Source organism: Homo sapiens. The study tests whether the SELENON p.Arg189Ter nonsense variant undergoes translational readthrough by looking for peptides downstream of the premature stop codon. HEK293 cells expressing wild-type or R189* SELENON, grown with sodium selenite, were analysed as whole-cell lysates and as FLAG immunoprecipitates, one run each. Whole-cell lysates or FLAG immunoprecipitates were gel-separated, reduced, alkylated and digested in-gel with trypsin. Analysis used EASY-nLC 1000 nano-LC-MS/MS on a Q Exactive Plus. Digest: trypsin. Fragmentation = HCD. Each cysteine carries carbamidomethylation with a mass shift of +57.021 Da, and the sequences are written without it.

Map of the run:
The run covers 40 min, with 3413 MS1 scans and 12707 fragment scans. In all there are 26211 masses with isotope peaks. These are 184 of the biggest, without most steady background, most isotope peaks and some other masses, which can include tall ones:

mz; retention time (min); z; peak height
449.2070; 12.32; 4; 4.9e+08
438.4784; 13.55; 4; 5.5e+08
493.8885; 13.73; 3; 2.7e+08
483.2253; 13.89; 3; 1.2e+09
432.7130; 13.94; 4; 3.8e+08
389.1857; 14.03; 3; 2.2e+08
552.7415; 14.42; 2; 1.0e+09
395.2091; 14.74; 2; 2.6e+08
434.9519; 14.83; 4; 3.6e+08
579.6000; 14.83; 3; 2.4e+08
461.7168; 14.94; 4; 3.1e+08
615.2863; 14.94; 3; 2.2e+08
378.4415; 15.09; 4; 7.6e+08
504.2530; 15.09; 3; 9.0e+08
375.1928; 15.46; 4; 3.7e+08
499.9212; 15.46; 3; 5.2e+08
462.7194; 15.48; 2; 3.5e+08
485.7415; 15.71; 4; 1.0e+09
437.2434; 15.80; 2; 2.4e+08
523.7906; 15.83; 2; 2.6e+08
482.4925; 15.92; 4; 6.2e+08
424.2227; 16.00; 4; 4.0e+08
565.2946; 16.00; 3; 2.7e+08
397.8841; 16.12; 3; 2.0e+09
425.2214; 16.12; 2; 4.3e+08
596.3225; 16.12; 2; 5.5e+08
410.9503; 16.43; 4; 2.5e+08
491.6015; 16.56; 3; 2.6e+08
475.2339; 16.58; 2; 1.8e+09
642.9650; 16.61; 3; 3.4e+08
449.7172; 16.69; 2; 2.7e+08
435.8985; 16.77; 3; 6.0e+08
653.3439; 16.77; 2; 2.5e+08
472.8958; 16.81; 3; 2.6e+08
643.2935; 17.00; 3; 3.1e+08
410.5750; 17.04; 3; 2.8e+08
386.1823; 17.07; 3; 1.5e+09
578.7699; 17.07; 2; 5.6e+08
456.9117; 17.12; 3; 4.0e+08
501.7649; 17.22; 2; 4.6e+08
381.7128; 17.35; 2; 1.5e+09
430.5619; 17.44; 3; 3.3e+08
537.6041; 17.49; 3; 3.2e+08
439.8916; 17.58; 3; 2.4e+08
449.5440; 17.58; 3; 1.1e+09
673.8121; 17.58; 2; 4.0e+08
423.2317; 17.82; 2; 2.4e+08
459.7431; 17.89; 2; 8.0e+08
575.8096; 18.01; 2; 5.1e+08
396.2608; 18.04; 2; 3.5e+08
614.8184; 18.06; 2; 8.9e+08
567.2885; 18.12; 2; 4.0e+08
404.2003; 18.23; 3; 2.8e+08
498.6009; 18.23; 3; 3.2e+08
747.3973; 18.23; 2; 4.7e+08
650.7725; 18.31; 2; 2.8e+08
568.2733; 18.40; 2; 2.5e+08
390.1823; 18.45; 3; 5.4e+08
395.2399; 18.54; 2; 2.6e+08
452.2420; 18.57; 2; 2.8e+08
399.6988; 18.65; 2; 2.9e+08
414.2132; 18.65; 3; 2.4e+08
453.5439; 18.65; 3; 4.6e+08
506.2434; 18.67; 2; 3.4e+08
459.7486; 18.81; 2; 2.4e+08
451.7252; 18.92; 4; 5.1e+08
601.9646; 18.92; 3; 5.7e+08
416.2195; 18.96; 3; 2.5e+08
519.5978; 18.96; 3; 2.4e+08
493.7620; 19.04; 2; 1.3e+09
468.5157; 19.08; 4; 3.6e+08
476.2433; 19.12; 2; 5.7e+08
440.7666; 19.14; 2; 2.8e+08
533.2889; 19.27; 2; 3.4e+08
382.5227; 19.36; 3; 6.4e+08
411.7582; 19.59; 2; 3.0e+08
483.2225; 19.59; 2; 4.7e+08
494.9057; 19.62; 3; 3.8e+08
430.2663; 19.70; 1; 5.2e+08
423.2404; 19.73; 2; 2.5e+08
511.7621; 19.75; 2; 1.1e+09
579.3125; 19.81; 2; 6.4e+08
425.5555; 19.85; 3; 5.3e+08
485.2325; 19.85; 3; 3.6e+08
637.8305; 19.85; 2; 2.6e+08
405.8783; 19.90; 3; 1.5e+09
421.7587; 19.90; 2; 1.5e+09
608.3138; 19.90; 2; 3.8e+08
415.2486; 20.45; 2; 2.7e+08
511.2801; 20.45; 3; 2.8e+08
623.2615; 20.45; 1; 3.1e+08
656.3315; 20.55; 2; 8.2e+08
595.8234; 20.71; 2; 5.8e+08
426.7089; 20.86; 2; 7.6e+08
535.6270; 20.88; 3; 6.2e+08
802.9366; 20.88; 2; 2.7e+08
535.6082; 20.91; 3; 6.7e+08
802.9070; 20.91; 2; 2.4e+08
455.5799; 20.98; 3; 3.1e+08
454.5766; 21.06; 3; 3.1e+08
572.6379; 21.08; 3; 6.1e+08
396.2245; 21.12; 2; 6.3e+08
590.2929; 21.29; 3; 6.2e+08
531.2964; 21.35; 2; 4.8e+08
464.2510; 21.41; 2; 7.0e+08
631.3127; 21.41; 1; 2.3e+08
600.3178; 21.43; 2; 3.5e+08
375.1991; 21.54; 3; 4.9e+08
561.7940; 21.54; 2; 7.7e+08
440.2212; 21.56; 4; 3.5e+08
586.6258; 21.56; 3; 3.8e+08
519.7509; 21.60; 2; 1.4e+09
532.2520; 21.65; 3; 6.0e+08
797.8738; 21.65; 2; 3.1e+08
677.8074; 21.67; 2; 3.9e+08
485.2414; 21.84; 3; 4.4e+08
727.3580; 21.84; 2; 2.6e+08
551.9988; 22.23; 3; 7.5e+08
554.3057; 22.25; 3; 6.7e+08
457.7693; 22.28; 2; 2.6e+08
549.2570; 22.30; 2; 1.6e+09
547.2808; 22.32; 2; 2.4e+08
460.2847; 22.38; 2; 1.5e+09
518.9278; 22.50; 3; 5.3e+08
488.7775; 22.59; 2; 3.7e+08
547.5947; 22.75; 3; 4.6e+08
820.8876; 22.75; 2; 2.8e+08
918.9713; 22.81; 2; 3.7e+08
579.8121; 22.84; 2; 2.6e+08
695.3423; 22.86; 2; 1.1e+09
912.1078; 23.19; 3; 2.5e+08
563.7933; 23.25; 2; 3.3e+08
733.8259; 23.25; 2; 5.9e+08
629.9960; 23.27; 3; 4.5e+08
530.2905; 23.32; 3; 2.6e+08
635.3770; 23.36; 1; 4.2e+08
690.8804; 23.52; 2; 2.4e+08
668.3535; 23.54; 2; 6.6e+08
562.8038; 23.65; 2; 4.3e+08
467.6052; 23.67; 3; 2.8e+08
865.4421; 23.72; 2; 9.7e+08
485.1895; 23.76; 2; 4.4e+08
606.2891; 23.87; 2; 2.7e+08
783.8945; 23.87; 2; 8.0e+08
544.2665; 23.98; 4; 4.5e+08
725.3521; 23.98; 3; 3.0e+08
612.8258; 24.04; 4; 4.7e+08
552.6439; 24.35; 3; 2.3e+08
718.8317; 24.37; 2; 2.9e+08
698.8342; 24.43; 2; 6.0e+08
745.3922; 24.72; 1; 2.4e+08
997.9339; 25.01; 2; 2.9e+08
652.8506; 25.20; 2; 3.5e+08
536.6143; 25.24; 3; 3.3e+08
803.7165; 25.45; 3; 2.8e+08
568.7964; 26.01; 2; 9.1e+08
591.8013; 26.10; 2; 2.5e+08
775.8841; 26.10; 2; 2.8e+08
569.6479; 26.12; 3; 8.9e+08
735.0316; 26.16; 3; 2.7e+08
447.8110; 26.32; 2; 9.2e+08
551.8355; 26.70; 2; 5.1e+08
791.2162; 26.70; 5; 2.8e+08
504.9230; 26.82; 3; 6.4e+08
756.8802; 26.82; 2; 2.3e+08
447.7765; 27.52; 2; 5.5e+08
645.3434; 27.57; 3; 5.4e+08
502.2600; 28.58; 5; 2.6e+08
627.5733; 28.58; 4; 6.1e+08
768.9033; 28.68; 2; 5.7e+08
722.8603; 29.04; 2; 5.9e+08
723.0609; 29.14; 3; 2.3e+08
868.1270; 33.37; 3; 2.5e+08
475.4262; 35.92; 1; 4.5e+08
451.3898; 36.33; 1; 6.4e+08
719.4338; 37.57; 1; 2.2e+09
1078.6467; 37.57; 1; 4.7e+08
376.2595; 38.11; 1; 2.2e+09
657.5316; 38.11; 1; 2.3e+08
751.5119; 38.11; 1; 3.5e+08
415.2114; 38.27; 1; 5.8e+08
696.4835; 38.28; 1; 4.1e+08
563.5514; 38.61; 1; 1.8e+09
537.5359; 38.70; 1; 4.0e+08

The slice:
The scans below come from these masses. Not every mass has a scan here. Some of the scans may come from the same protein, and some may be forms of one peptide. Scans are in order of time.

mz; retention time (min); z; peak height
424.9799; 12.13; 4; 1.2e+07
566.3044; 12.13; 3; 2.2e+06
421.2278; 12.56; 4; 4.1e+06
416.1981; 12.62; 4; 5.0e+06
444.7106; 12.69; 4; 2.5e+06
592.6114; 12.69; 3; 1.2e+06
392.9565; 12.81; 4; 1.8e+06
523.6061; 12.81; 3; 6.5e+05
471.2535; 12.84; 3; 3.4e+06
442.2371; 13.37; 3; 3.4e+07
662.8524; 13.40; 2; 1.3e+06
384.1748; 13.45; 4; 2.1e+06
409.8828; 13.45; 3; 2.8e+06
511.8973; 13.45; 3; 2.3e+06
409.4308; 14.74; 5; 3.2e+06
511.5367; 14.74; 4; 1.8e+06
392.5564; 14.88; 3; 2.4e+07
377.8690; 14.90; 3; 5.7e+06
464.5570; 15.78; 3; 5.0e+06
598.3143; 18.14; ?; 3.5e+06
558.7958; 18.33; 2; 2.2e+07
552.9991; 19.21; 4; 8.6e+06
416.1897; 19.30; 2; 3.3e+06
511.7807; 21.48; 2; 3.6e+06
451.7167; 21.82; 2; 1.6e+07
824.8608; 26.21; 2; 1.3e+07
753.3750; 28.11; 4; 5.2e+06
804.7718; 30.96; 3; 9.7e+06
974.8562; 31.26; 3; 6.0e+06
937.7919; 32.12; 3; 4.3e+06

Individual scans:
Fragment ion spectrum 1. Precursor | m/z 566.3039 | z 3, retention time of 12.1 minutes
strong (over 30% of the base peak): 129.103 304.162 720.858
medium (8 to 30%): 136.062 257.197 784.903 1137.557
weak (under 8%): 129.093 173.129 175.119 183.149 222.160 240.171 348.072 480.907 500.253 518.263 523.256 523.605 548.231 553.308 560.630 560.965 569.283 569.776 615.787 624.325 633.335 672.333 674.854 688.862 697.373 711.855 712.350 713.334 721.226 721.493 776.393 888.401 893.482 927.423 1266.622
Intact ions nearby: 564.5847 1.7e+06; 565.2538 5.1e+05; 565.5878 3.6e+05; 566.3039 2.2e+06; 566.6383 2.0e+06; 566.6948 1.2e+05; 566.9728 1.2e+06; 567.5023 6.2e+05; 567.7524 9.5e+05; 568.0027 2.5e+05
Best hit: KKPLGERPKDEDER
Probability: 99%
Annotation: {"y(12)++": 720.86, "b(2)++": 129.10, "y(2)": 304.16, "b(2)": 257.20, "y(13)++": 784.90, "y(12)+++": 480.91, "y(10)++": 615.79, "y(12)-NH3++": 712.35, "y(1)": 175.12, "y(13)+++": 523.61, "y(4)": 548.23, "y(11)++": 672.33, "b(2)-NH3": 240.17, "b(12)++": 697.37, "y(12)-H2O++": 711.86, "precursor-NH3+++ 13C": 560.97, "y(7)": 888.40, "internal PLGER": 553.31, "y(13)-NH3++": 776.39, "b(12)-NH3++": 688.86, "precursor-NH3+++": 560.63}

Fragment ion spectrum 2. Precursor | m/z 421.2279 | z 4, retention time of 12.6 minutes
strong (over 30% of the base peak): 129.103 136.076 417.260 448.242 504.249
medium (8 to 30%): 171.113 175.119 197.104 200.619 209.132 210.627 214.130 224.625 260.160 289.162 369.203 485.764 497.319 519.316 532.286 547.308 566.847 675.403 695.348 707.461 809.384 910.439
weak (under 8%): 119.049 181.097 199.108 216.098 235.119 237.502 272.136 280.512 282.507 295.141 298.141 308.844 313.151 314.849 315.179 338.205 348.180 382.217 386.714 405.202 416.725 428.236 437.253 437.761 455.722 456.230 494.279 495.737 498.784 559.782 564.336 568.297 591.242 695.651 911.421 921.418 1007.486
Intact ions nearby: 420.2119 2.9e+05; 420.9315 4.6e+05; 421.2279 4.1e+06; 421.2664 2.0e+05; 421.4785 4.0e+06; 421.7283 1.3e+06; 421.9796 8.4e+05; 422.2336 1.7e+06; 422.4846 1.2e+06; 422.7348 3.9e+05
Best hit: GRPHVKPTNYDKNR
Probability: 99%
Annotation: {"b(4)": 448.24, "immonium Y": 136.08, "y(3)": 417.26, "y(8)++": 504.25, "y(4)": 532.29, "a(5)": 519.32, "b(5)": 547.31, "b(4)++": 224.63, "y(2)": 289.16, "y(1)": 175.12, "y(7)": 910.44, "b(2)": 214.13, "y(5)": 695.35, "internal PT-CO": 171.11, "b(2)-NH3": 197.10, "b(6)": 675.40, "y(3)-NH3++": 200.62, "b(9)-NH3++": 485.76, "y(6)": 809.38, "y(3)++": 209.13, "b(9)++": 494.28, "y(9)++": 568.30, "y(7)++": 455.72, "y(8)": 1007.49, "b(6)++": 338.21, "b(8)++": 437.25, "internal PH": 235.12, "precursor-H2O++++": 416.73, "y(5)++": 348.18, "internal PTN": 313.15, "y(6)++": 405.20, "internal PT-H2O": 181.10, "internal PTN-H2O": 295.14, "internal PT": 199.11, "y(2)-NH3": 272.14, "internal PTNYD": 591.24, "y(9)-NH3++": 559.78, "internal TN": 216.10, "y(8)-NH3++": 495.74}

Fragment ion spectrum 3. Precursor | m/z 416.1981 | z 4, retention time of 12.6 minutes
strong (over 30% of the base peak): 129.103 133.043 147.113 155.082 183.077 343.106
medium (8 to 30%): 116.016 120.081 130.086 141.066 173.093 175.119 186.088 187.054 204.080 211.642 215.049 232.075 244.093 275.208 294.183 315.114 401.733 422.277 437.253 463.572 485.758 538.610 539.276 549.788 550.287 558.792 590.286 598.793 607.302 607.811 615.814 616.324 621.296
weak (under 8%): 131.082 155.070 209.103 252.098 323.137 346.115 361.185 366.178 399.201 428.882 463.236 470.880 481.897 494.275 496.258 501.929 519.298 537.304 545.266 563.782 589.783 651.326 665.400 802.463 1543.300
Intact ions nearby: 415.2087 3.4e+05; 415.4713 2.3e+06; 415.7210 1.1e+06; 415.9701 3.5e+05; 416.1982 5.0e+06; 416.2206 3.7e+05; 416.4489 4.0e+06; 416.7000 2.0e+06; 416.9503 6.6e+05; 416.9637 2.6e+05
Best hit: EACANENAHKDFKK
Probability: 99%
Annotation: {"y(1)-H2O": 129.10, "immonium C(cam)": 133.04, "y(1)": 147.11, "b(2)-H2O": 183.08, "b(3)-H2O": 343.11, "y(1)-NH3": 130.09, "y(10)++": 615.81, "y(3)++": 211.64, "y(10)-NH3++": 607.30, "y(3)": 422.28, "y(7)++": 437.25, "a(2)": 173.09, "y(2)": 275.21, "immonium F": 120.08, "y(9)++": 558.79, "y(9)-NH3++": 550.29, "y(8)-NH3++": 485.76, "y(9)-H2O++": 549.79, "y(6)++": 401.73, "y(6)": 802.46, "y(5)": 665.40, "y(8)++": 494.28, "y(12)++++": 366.18, "y(4)": 537.30, "y(11)++": 651.33, "y(4)-H2O": 519.30}

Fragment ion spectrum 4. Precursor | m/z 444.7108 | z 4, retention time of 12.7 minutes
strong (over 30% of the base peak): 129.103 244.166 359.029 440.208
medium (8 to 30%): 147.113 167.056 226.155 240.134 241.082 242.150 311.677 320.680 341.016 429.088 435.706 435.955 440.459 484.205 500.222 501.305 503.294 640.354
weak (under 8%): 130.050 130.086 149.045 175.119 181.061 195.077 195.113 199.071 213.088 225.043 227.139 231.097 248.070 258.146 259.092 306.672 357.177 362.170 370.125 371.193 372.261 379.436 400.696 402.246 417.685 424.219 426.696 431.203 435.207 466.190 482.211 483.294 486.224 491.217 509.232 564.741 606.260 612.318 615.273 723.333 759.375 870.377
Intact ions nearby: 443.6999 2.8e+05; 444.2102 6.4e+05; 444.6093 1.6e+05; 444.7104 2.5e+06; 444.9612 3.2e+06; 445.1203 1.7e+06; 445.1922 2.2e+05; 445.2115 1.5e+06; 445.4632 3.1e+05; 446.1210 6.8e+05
Best hit: EDKEKEEEEEEKPK
Probability: 90%
Annotation: {"y(1)-H2O": 129.10, "y(2)": 244.17, "precursor-H2O++++": 440.21, "y(4)-H2O++": 242.15, "y(1)": 147.11, "precursor-H2O++++ 13C": 440.46, "b(8)-H2O++": 500.22, "y(4)": 501.31, "y(2)-H2O": 226.16, "b(4)-H2O": 484.21, "b(9)-H2O++": 564.74, "y(3)": 372.26, "y(1)-NH3": 130.09, "y(5)-H2O++": 306.67, "y(6)-H2O++": 371.19, "y(4)-H2O": 483.29, "y(2)-NH3": 227.14, "b(7)-H2O": 870.38}

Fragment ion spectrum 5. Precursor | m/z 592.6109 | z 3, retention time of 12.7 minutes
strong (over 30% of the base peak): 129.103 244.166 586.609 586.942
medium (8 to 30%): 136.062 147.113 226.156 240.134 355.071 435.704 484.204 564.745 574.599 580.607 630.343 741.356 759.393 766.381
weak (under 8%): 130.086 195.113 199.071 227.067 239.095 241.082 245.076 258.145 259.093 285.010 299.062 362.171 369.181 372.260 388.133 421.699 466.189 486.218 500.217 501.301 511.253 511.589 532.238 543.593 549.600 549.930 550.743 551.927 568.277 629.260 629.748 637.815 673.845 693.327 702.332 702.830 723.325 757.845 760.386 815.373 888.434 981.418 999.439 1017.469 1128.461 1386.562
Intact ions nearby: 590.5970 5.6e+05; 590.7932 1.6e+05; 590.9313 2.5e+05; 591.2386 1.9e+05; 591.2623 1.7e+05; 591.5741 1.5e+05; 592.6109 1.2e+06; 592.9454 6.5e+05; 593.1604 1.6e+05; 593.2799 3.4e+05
The same neutral mass as scan 4, at another charge and at about the same time. The peaks in common include that scan's y(1), y(2), y(3) and y(4).
Best hit: EDKEKEEEEEEKPK
Probability: 99%
Annotation: {"precursor-NH3+++": 586.94, "y(1)-H2O": 129.10, "precursor-H2O+++": 586.61, "y(2)": 244.17, "y(2)-H2O": 226.16, "y(6)": 759.39, "internal KE-H2O": 240.13, "b(7)-H2O++": 435.70, "y(5)": 630.34, "b(9)-H2O++": 564.75, "b(4)-H2O": 484.20, "y(1)": 147.11, "y(12)++": 766.38, "y(13)+++ 13C": 549.93, "y(3)": 372.26, "internal EE": 259.09, "internal EE-H2O": 241.08, "y(11)++ 13C": 702.83, "y(12)+++ 13C": 511.59, "b(8)-H2O++": 500.22, "y(12)+++": 511.25, "y(13)+++": 549.60, "y(7)": 888.43, "y(4)": 501.30, "y(1)-NH3": 130.09, "b(13)++": 815.37, "y(11)++": 702.33, "b(2)": 245.08, "b(2)-H2O": 227.07, "y(10)++": 637.82, "b(8)-H2O": 999.44, "internal KE": 258.15, "b(10)-H2O++": 629.26, "y(11)-H2O++": 693.33, "y(8)": 1017.47, "b(11)-H2O": 1386.56, "b(10)-NH3++": 629.75, "b(9)-H2O": 1128.46, "internal EEE": 388.13}

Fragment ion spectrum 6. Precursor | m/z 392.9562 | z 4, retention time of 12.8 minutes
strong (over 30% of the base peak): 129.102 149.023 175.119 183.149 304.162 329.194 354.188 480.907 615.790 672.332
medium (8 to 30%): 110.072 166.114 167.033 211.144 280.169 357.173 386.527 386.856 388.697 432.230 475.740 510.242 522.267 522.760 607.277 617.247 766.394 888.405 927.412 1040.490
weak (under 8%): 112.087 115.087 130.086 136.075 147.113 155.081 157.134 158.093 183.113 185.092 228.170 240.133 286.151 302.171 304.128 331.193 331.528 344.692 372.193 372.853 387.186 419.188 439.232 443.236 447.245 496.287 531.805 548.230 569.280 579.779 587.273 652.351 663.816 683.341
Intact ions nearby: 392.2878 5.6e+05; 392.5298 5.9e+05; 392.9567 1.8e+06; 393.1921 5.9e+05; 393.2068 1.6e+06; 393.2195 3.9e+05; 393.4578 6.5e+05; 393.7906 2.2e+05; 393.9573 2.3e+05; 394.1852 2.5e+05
Against scan 1, this peptide measures about 128.09 Da lighter. The peaks in common include scan 1's y(1), y(2), y(4), y(7), y(10)++, y(11)++ and y(12)+++.
Best hit: KPLGERPKDEDER
Probability: 99%
Annotation: {"y(10)++": 615.79, "y(2)": 304.16, "y(11)++": 672.33, "y(1)": 175.12, "y(12)+++": 480.91, "y(8)++": 522.76, "precursor-NH3++++": 388.70, "y(7)": 888.41, "y(10)-NH3++": 607.28, "y(4)": 548.23, "y(3)": 419.19, "immonium R-NH3": 112.09, "y(11)-NH3++": 663.82, "y(1)-NH3": 158.09, "y(2)-H2O": 286.15, "y(9)++": 587.27}

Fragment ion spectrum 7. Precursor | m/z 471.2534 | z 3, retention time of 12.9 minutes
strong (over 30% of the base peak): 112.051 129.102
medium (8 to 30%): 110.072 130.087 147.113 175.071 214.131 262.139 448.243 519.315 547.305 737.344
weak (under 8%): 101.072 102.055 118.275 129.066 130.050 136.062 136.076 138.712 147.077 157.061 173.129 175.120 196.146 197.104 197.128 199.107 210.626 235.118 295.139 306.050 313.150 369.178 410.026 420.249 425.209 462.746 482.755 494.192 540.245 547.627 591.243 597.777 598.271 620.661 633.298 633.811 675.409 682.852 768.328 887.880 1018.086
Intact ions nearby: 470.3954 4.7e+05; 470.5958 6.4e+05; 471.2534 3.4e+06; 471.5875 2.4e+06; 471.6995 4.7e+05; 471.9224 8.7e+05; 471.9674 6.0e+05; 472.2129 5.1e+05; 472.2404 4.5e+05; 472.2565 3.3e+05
Compared with scan 2, this peptide measures about 270.14 Da lighter. Recurring here: that scan's b(2), b(4), b(5) and b(6). Shifted by that mass, divided by the ion's charge: that scan's y(3) to 147.11 (y(1) here), y(4) to 262.14 (y(2) here), y(5) to 425.21 (y(3) here), y(8) to 737.34 (y(6) here), y(8)++ to 369.18 (y(6)++ here).
Best hit: GRPHVKPTNYDK
Probability: 99%
Annotation: {"y(1)-H2O": 129.10, "b(4)": 448.24, "b(5)": 547.31, "y(6)": 737.34, "y(1)": 147.11, "a(5)": 519.32, "y(1)-NH3": 130.09, "immonium H": 110.07, "y(2)": 262.14, "b(2)": 214.13, "b(6)": 675.41, "y(6)++": 369.18, "immonium Y": 136.08, "internal PTN": 313.15, "a(4)": 420.25, "b(2)-NH3": 197.10, "internal PTNYD": 591.24, "y(3)": 425.21, "internal TNYD": 494.19, "y(8)++": 482.76, "internal PTN-H2O": 295.14}

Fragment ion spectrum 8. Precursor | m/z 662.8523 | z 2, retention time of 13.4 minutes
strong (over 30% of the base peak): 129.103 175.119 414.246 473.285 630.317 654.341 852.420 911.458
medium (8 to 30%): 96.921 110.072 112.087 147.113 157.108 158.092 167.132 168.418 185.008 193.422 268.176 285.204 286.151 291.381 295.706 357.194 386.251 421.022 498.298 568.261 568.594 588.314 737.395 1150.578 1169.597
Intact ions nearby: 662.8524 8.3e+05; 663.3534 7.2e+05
Best hit: RKEPPEDVAQR
Probability: 99%
Annotation: {"precursor-NH3++": 654.34, "y(4)": 473.29, "y(8)": 911.46, "b(3)": 414.25, "b(7)": 852.42, "y(1)": 175.12, "y(1)-H2O": 157.11, "b(6)": 737.40, "b(10)": 1150.58, "y(2)-NH3": 286.15, "y(1)-NH3": 158.09, "immonium R-NH3": 112.09, "a(3)": 386.25, "y(5)": 588.31, "b(2)": 285.20, "b(2)-NH3": 268.18}

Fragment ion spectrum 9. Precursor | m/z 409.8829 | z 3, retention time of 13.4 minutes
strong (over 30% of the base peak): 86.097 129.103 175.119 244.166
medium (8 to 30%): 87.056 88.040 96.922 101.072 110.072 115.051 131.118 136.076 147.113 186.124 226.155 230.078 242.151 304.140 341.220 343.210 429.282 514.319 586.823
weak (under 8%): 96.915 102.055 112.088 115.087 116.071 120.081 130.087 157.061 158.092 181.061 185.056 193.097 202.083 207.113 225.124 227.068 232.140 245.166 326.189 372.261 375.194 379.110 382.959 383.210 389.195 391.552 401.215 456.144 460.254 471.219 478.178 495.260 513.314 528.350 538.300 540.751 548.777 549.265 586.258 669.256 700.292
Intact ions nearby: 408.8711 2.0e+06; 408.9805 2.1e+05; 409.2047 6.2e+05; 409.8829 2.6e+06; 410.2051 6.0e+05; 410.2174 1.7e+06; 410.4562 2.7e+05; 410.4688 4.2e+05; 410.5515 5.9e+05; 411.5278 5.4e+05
Best hit: IQNN[+0.9840]DNVGKPK
Probability: 45%
Other possibilities: IQN[+0.9840]NDNVGKPK - 40%; IQNNDN[+0.9840]VGKPK - 10%
The fragments leave the site open.
Annotation (top candidate): {"immonium L/I": 86.10, "y(2)": 244.17, "y(1)-H2O": 129.10, "y(4)": 429.28, "y(1)": 147.11, "immonium N": 87.06, "y(2)-H2O": 226.16, "b(2)": 242.15, "immonium D": 88.04, "immonium Q": 101.07, "y(1)-NH3": 130.09, "y(5)": 528.35, "y(10)-H2O++": 548.78, "b(2)-NH3": 225.12, "b(4)": 471.22, "y(10)-NH3++": 549.27, "b(6)": 700.29, "y(3)": 372.26}

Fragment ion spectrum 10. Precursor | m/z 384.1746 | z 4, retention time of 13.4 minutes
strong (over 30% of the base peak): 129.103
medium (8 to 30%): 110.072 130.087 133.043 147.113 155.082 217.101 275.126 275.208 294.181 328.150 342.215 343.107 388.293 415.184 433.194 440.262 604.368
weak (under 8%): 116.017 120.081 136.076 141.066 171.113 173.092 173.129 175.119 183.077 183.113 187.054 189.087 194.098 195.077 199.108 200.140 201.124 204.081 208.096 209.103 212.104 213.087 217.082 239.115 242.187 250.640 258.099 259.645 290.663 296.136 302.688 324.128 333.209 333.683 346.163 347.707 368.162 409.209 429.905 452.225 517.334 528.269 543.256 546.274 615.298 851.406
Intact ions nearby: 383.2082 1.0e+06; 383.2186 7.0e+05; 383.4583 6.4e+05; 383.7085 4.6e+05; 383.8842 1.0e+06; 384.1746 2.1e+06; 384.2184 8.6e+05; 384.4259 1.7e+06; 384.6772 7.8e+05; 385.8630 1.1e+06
Against scan 3, this peptide measures about 128.09 Da lighter. Shared peaks include that scan's y(1). Shifted by that mass: that scan's y(3) to 294.18 (y(2) here), y(4) to 409.21 (y(3) here).
Best hit: EACANENAHKDFK
Probability: 90%
Annotation: {"y(1)-H2O": 129.10, "immonium H": 110.07, "immonium C(cam)": 133.04, "y(1)": 147.11, "y(2)": 294.18, "y(1)-NH3": 130.09, "b(3)-H2O": 343.11, "immonium F": 120.08, "b(2)-H2O": 183.08, "y(3)": 409.21, "a(2)": 173.09, "y(9)-NH3++": 543.26}

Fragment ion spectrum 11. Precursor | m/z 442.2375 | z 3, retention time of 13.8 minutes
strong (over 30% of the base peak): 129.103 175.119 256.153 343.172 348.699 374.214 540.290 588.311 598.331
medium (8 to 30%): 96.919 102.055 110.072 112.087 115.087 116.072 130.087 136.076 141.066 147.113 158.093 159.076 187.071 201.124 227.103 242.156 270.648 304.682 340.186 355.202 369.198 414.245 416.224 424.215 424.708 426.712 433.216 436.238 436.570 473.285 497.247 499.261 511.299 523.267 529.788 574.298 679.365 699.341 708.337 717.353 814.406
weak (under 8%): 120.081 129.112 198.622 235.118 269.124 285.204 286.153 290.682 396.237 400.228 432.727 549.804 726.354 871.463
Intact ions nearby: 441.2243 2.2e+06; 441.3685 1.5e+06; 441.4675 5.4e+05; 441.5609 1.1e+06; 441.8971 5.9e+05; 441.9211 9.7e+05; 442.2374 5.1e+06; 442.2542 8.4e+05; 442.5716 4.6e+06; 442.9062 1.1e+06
The same neutral mass as scan 8, in a different charge state and at about the same time. Recurring here: that scan's b(2), b(3), y(1), y(4) and y(5).
Best hit: RKEPPEDVAQR
Probability: 99%
Annotation: {"y(1)": 175.12, "y(5)": 588.31, "y(3)": 374.21, "b(4)++": 256.15, "immonium R-NH3": 112.09, "y(4)": 473.29, "y(7)": 814.41, "immonium E": 102.06, "b(3)": 414.25, "b(7)++": 426.71, "y(1)-NH3": 158.09, "b(4)": 511.30, "y(6)": 717.35, "y(6)-H2O": 699.34, "b(6)++": 369.20, "precursor-H2O+++ 13C": 436.57, "b(5)++": 304.68, "precursor-H2O+++": 436.24, "a(1)": 129.11, "y(2)-NH3": 286.15, "b(2)": 285.20, "b(3)-H2O++": 198.62, "b(3)-H2O": 396.24}

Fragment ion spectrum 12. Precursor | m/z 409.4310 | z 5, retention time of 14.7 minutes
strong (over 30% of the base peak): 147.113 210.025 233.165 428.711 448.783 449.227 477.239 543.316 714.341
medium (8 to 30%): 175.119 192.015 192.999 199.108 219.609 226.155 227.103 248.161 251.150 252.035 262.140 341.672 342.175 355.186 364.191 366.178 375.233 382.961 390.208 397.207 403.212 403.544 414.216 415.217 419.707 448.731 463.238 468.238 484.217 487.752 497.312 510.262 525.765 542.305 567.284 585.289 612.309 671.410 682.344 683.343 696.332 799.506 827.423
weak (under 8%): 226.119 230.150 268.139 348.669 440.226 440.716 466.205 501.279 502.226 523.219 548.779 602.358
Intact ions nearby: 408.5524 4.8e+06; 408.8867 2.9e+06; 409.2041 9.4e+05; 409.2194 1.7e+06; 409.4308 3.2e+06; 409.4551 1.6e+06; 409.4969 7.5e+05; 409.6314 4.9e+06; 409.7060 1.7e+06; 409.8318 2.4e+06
Best hit: RESKPEEPPPPKKPALDK
Probability: 99%
Annotation: {"b(8)++": 477.24, "b(7)++": 428.71, "y(8)++": 448.78, "y(5)": 543.32, "y(1)": 147.11, "y(9)++": 497.31, "b(7)-H2O++": 419.71, "y(6)": 671.41, "internal PALD": 397.21, "y(7)": 799.51, "b(9)++": 525.77, "y(2)": 262.14, "b(6)-H2O++": 355.19, "b(6)++": 364.19, "b(8)-H2O++": 468.24, "b(4)": 501.28, "b(2)-H2O": 268.14}

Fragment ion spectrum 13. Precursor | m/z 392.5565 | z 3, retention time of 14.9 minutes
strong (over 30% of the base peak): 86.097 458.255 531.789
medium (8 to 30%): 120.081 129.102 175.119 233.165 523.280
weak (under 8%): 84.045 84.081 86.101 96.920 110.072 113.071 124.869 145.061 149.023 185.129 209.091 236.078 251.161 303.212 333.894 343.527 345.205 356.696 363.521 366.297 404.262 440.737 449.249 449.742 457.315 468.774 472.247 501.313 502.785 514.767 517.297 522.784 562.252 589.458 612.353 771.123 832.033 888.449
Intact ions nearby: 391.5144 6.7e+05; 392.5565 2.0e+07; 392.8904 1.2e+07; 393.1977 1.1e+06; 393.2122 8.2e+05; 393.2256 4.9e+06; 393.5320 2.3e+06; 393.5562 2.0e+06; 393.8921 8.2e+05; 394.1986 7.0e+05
Best hit: LFEREPTKR
Probability: 99%
Annotation: {"y(8)++": 531.79, "immonium L/I": 86.10, "y(7)++": 458.26, "immonium F": 120.08, "y(1)": 175.12, "a(2)": 233.17, "y(8)-NH3++": 523.28, "y(7)-NH3++": 449.74, "y(4)": 501.31, "y(4)++": 251.16, "y(7)-H2O++": 449.25, "immonium K-NH3": 84.08, "y(3)": 404.26, "y(2)": 303.21, "y(8)-H2O++": 522.78, "immonium E-H2O": 84.05, "y(5)-H2O": 612.35}

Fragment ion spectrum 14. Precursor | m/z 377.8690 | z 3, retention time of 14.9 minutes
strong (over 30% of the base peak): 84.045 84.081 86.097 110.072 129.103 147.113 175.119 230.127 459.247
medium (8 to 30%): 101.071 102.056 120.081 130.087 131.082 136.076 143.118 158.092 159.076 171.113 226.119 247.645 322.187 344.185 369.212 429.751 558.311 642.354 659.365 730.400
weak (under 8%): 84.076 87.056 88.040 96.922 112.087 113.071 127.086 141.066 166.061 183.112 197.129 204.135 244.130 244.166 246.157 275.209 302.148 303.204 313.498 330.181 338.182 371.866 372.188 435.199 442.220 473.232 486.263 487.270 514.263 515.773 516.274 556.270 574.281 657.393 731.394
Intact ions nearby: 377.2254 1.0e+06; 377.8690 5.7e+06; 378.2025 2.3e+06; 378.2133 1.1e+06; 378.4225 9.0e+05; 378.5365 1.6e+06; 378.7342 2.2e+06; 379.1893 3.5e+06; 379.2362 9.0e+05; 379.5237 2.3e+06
Best hit: TGDKATVHFR
Probability: 99%
Annotation: {"immonium K-NH3": 84.08, "immonium H": 110.07, "y(1)": 175.12, "y(3)": 459.25, "y(3)++": 230.13, "y(2)": 322.19, "y(5)": 659.37, "y(6)": 730.40, "immonium F": 120.08, "b(2)": 159.08, "y(9)+++": 344.19, "y(7)++": 429.75, "a(2)": 131.08, "y(4)": 558.31, "y(1)-NH3": 158.09, "immonium R-NH3": 112.09, "y(9)++ 13C": 516.27, "y(9)++": 515.77, "b(6)-H2O": 556.27, "immonium D": 88.04, "internal TVH": 338.18, "precursor-NH3+++": 372.19, "b(6)": 574.28, "b(5)": 473.23, "precursor-H2O+++": 371.87, "y(8)++": 487.27, "b(2)-H2O": 141.07, "y(5)++": 330.18, "y(3)-NH3": 442.22}

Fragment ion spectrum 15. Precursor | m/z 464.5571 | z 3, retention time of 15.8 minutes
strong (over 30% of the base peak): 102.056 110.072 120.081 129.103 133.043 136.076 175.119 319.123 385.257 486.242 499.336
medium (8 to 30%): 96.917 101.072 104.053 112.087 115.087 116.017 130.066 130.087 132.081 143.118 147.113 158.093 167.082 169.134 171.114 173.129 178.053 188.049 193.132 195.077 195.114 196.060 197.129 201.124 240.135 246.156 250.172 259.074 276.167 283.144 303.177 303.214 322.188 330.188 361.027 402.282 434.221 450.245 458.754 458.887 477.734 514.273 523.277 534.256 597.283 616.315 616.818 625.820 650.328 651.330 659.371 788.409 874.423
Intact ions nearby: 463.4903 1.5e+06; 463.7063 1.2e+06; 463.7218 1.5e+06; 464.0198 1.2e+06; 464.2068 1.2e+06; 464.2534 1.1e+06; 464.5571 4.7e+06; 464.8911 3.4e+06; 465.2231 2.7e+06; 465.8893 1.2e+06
Best hit: CWEKECPVKR
Probability: 99%
Annotation: {"y(1)": 175.12, "y(4)": 499.34, "a(1)": 133.04, "a(2)": 319.12, "immonium E": 102.06, "y(3)-NH3": 385.26, "y(8)-H2O++": 514.27, "y(7)++": 458.75, "y(6)": 788.41, "y(8)++": 523.28, "y(5)": 659.37, "precursor-NH3+++": 458.89, "y(4)++": 250.17, "y(1)-NH3": 158.09, "y(9)++ 13C": 616.82, "y(2)": 303.21, "y(7)-NH3++": 450.25, "y(9)++": 616.32, "y(3)-NH3++": 193.13, "y(3)": 402.28, "y(5)++": 330.19, "immonium R-NH3": 112.09}

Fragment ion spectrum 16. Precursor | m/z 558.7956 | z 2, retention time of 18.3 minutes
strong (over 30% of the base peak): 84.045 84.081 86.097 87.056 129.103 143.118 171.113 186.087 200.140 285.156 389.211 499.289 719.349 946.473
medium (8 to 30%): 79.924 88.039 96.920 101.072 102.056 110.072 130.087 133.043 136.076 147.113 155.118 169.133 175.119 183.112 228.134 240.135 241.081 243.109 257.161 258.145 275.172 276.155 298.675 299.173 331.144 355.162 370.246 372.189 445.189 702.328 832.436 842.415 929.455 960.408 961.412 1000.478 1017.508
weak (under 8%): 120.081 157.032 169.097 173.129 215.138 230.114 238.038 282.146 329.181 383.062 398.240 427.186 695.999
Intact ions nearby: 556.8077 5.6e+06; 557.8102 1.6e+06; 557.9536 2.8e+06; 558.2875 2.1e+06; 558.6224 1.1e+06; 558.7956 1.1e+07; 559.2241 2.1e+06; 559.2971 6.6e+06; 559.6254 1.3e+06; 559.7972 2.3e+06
Best hit: VANLCGINQK
Probability: 99%
Annotation: {"a(2)": 143.12, "immonium L/I": 86.10, "y(6)": 719.35, "b(2)": 171.11, "b(3)": 285.16, "y(1)-H2O": 129.10, "immonium N": 87.06, "y(3)": 389.21, "immonium K-NH3": 84.08, "internal NL-CO": 200.14, "y(8)": 946.47, "immonium Q-NH3": 84.05, "internal AN": 186.09, "immonium Q": 101.07, "y(1)": 147.11, "y(7)": 832.44, "internal NL": 228.13, "y(2)-NH3": 258.15, "y(9)": 1017.51, "y(1)-NH3": 130.09, "internal LCG": 331.14, "internal ANL": 299.17, "internal NLCG": 445.19, "y(2)": 275.17, "immonium C(cam)": 133.04, "y(8)-NH3": 929.46, "b(8)": 842.42, "y(6)-NH3": 702.33, "y(3)-NH3": 372.19, "a(4)": 370.25, "internal NQ": 243.11, "a(3)": 257.16, "b(4)": 398.24}

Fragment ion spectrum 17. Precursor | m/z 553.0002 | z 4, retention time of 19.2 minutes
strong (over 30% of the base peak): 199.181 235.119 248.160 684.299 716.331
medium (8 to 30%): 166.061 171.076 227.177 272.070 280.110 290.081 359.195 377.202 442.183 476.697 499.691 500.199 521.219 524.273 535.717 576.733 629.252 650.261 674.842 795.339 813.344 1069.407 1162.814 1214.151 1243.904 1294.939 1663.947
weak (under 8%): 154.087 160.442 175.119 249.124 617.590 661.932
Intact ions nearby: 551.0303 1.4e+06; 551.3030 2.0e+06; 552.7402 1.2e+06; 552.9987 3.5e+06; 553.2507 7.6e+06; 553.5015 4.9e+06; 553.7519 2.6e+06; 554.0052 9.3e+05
Best hit: no peptide assigned

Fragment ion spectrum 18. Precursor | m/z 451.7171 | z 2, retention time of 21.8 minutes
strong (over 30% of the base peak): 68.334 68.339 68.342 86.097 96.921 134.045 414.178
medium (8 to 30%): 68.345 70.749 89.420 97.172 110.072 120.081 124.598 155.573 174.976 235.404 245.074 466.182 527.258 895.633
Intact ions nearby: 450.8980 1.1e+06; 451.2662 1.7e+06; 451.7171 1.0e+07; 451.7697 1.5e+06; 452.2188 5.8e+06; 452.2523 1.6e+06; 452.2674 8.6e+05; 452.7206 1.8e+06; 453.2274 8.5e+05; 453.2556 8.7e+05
Best hit: FEHLLED
Probability: 95%
Annotation: {"immonium L/I": 86.10, "y(1)": 134.05, "b(3)": 414.18, "immonium F": 120.08, "b(4)": 527.26, "y(2)-H2O": 245.07, "immonium H": 110.07}

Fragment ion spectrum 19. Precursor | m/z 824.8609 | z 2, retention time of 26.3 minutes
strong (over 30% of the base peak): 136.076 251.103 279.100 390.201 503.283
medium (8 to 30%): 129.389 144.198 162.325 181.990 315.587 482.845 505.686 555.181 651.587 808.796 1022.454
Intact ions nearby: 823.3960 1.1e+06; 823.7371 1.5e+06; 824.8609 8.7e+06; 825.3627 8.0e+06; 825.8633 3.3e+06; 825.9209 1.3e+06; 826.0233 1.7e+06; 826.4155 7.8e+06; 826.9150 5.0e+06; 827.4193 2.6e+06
Best hit: DYSNFDQEFLNEK
Probability: 90%
Annotation: {"a(2)": 251.10, "immonium Y": 136.08, "y(4)": 503.28, "b(2)": 279.10, "y(3)": 390.20}

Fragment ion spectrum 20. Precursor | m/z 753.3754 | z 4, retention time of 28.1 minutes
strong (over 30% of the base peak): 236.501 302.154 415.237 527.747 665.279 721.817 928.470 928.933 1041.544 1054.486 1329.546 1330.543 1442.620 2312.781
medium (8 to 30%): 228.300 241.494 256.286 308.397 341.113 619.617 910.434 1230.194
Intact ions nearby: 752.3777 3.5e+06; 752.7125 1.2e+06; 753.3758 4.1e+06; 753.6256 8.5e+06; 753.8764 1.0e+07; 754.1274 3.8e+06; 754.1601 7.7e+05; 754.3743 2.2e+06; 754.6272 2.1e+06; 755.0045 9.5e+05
Best hit: LKGIEEEEILPGFILCDPNNLCHSGR
Probability: 60%
Other possibilities: another sequence or form - 40%
Annotation: {"y(9)": 1054.49, "y(9)++": 527.75, "y(16)++": 928.93, "b(9)": 1041.54, "b(8)": 928.47, "y(12)++": 721.82, "y(11)++": 665.28, "y(12)": 1442.62, "y(11) 13C": 1330.54, "internal LPGF": 415.24, "y(11)": 1329.55, "y(16)+++": 619.62}

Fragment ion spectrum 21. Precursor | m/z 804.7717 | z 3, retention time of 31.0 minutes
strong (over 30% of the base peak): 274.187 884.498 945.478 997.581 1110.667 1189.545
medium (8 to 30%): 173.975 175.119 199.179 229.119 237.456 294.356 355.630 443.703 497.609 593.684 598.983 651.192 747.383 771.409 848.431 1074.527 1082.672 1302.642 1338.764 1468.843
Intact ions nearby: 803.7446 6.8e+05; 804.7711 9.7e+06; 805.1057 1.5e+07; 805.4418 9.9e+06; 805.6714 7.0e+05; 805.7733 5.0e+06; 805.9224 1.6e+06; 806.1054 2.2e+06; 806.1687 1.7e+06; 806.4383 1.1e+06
Best hit: ALFARPDLLLLDEPTNMLDVR
Probability: 99%
Annotation: {"b(9)": 997.58, "y(2)": 274.19, "y(8)": 945.48, "b(10)": 1110.67, "b(8)": 884.50, "y(10)": 1189.55, "b(12)": 1338.76, "y(6)": 747.38, "y(9)": 1074.53, "b(7)": 771.41, "y(11)": 1302.64, "y(7)": 848.43, "a(10)": 1082.67, "y(1)": 175.12, "internal DL": 229.12}

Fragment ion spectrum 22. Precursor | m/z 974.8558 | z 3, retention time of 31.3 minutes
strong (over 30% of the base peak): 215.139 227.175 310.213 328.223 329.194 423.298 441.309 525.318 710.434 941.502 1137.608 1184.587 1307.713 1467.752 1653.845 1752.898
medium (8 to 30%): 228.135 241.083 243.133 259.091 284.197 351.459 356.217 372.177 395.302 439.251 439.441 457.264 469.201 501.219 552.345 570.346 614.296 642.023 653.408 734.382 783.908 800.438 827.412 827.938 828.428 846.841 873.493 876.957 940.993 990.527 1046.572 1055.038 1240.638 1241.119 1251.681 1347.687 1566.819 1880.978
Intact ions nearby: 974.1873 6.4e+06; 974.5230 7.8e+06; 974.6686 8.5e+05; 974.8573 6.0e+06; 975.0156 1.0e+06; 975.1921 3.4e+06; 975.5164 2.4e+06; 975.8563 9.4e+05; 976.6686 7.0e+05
Best hit: no confident match

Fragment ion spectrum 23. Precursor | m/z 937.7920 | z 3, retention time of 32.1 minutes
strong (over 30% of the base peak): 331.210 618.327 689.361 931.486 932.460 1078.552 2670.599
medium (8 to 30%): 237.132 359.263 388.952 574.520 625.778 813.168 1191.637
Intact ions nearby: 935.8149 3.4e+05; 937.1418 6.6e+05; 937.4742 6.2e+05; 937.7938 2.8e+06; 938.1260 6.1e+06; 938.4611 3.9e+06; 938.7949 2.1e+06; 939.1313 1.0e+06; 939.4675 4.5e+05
Best hit: SAAPGSLGYQWLSDGSGVFEIAEASGVR
Probability: 60%
Other possibilities: another sequence or form - 40%
Annotation: {"y(10)": 1078.55, "y(7)": 689.36, "y(9)": 931.49, "y(6)": 618.33, "b(10)": 932.46, "y(3)": 331.21}

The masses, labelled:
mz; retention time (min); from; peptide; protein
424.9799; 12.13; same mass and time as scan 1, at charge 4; KKPLGERPKDEDER; LARP7
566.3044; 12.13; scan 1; KKPLGERPKDEDER; LARP7
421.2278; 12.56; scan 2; GRPHVKPTNYDKNR; DUS3L
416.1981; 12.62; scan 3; EACANENAHKDFKK; FXR1
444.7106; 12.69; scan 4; EDKEKEEEEEEKPK; CALD1
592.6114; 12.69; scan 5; EDKEKEEEEEEKPK; CALD1
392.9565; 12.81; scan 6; KPLGERPKDEDER; LARP7
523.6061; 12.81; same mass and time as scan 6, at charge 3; KPLGERPKDEDER; LARP7
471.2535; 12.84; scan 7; GRPHVKPTNYDK; DUS3L
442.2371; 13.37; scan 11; RKEPPEDVAQR; TRMT1
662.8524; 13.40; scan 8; RKEPPEDVAQR; TRMT1
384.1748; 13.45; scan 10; EACANENAHKDFK; FXR1
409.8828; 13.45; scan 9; IQNN[+0.9840]DNVGKPK (site uncertain); SRSF4
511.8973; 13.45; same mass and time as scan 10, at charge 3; EACANENAHKDFK; FXR1
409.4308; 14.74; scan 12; RESKPEEPPPPKKPALDK; MEN1
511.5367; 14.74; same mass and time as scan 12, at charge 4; RESKPEEPPPPKKPALDK; MEN1
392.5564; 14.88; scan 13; LFEREPTKR; PRKCD
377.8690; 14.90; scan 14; TGDKATVHFR; GTPBP1
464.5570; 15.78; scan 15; CWEKECPVKR; TRMT1
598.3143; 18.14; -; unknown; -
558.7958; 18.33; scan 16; VANLCGINQK; PRKCD (or a close relative)
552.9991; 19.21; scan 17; unknown; -
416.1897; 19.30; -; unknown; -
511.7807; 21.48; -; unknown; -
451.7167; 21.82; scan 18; FEHLLED; PRKCD
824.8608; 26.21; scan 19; DYSNFDQEFLNEK; PRKCD
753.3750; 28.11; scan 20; LKGIEEEEILPGFILCDPNNLCHSGR (uncertain); GSPT1, if the peptide is right
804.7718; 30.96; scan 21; ALFARPDLLLLDEPTNMLDVR; ABCF3
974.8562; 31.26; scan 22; unknown; -
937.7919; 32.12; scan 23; SAAPGSLGYQWLSDGSGVFEIAEASGVR (uncertain); TRAP1, if the peptide is right

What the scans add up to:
- Scans 1 and 6: 2 peptides of La-related protein 7 (LARP7, Q4G0J3). These scans cover residues 112-125 of its 582 residues.
- Scans 2 and 7: 2 peptides of tRNA-dihydrouridine(47) synthase [NAD(P)(+)]-like (DUS3L, Q96G46). These scans cover residues 109-122 of its 650 residues.
- Scans 3 and 10: 2 peptides of RNA-binding protein FXR1 (FXR1, P51114). These scans cover residues 139-152 of its 621 residues.
- Scans 8, 11 and 15: 2 peptides of tRNA (guanine(26)-N(2))-dimethyltransferase (TRMT1, Q9NXH9). These scans cover residues 501-510 and 587-597 of its 659 residues.
- Scans 13, 16, 18 and 19: 4 peptides of Protein kinase C delta type (PRKCD, Q05655). These scans cover residues 276-285, 582-590, 629-641 and 670-676 of its 676 residues. 1 of the peptides could also come from a close relative.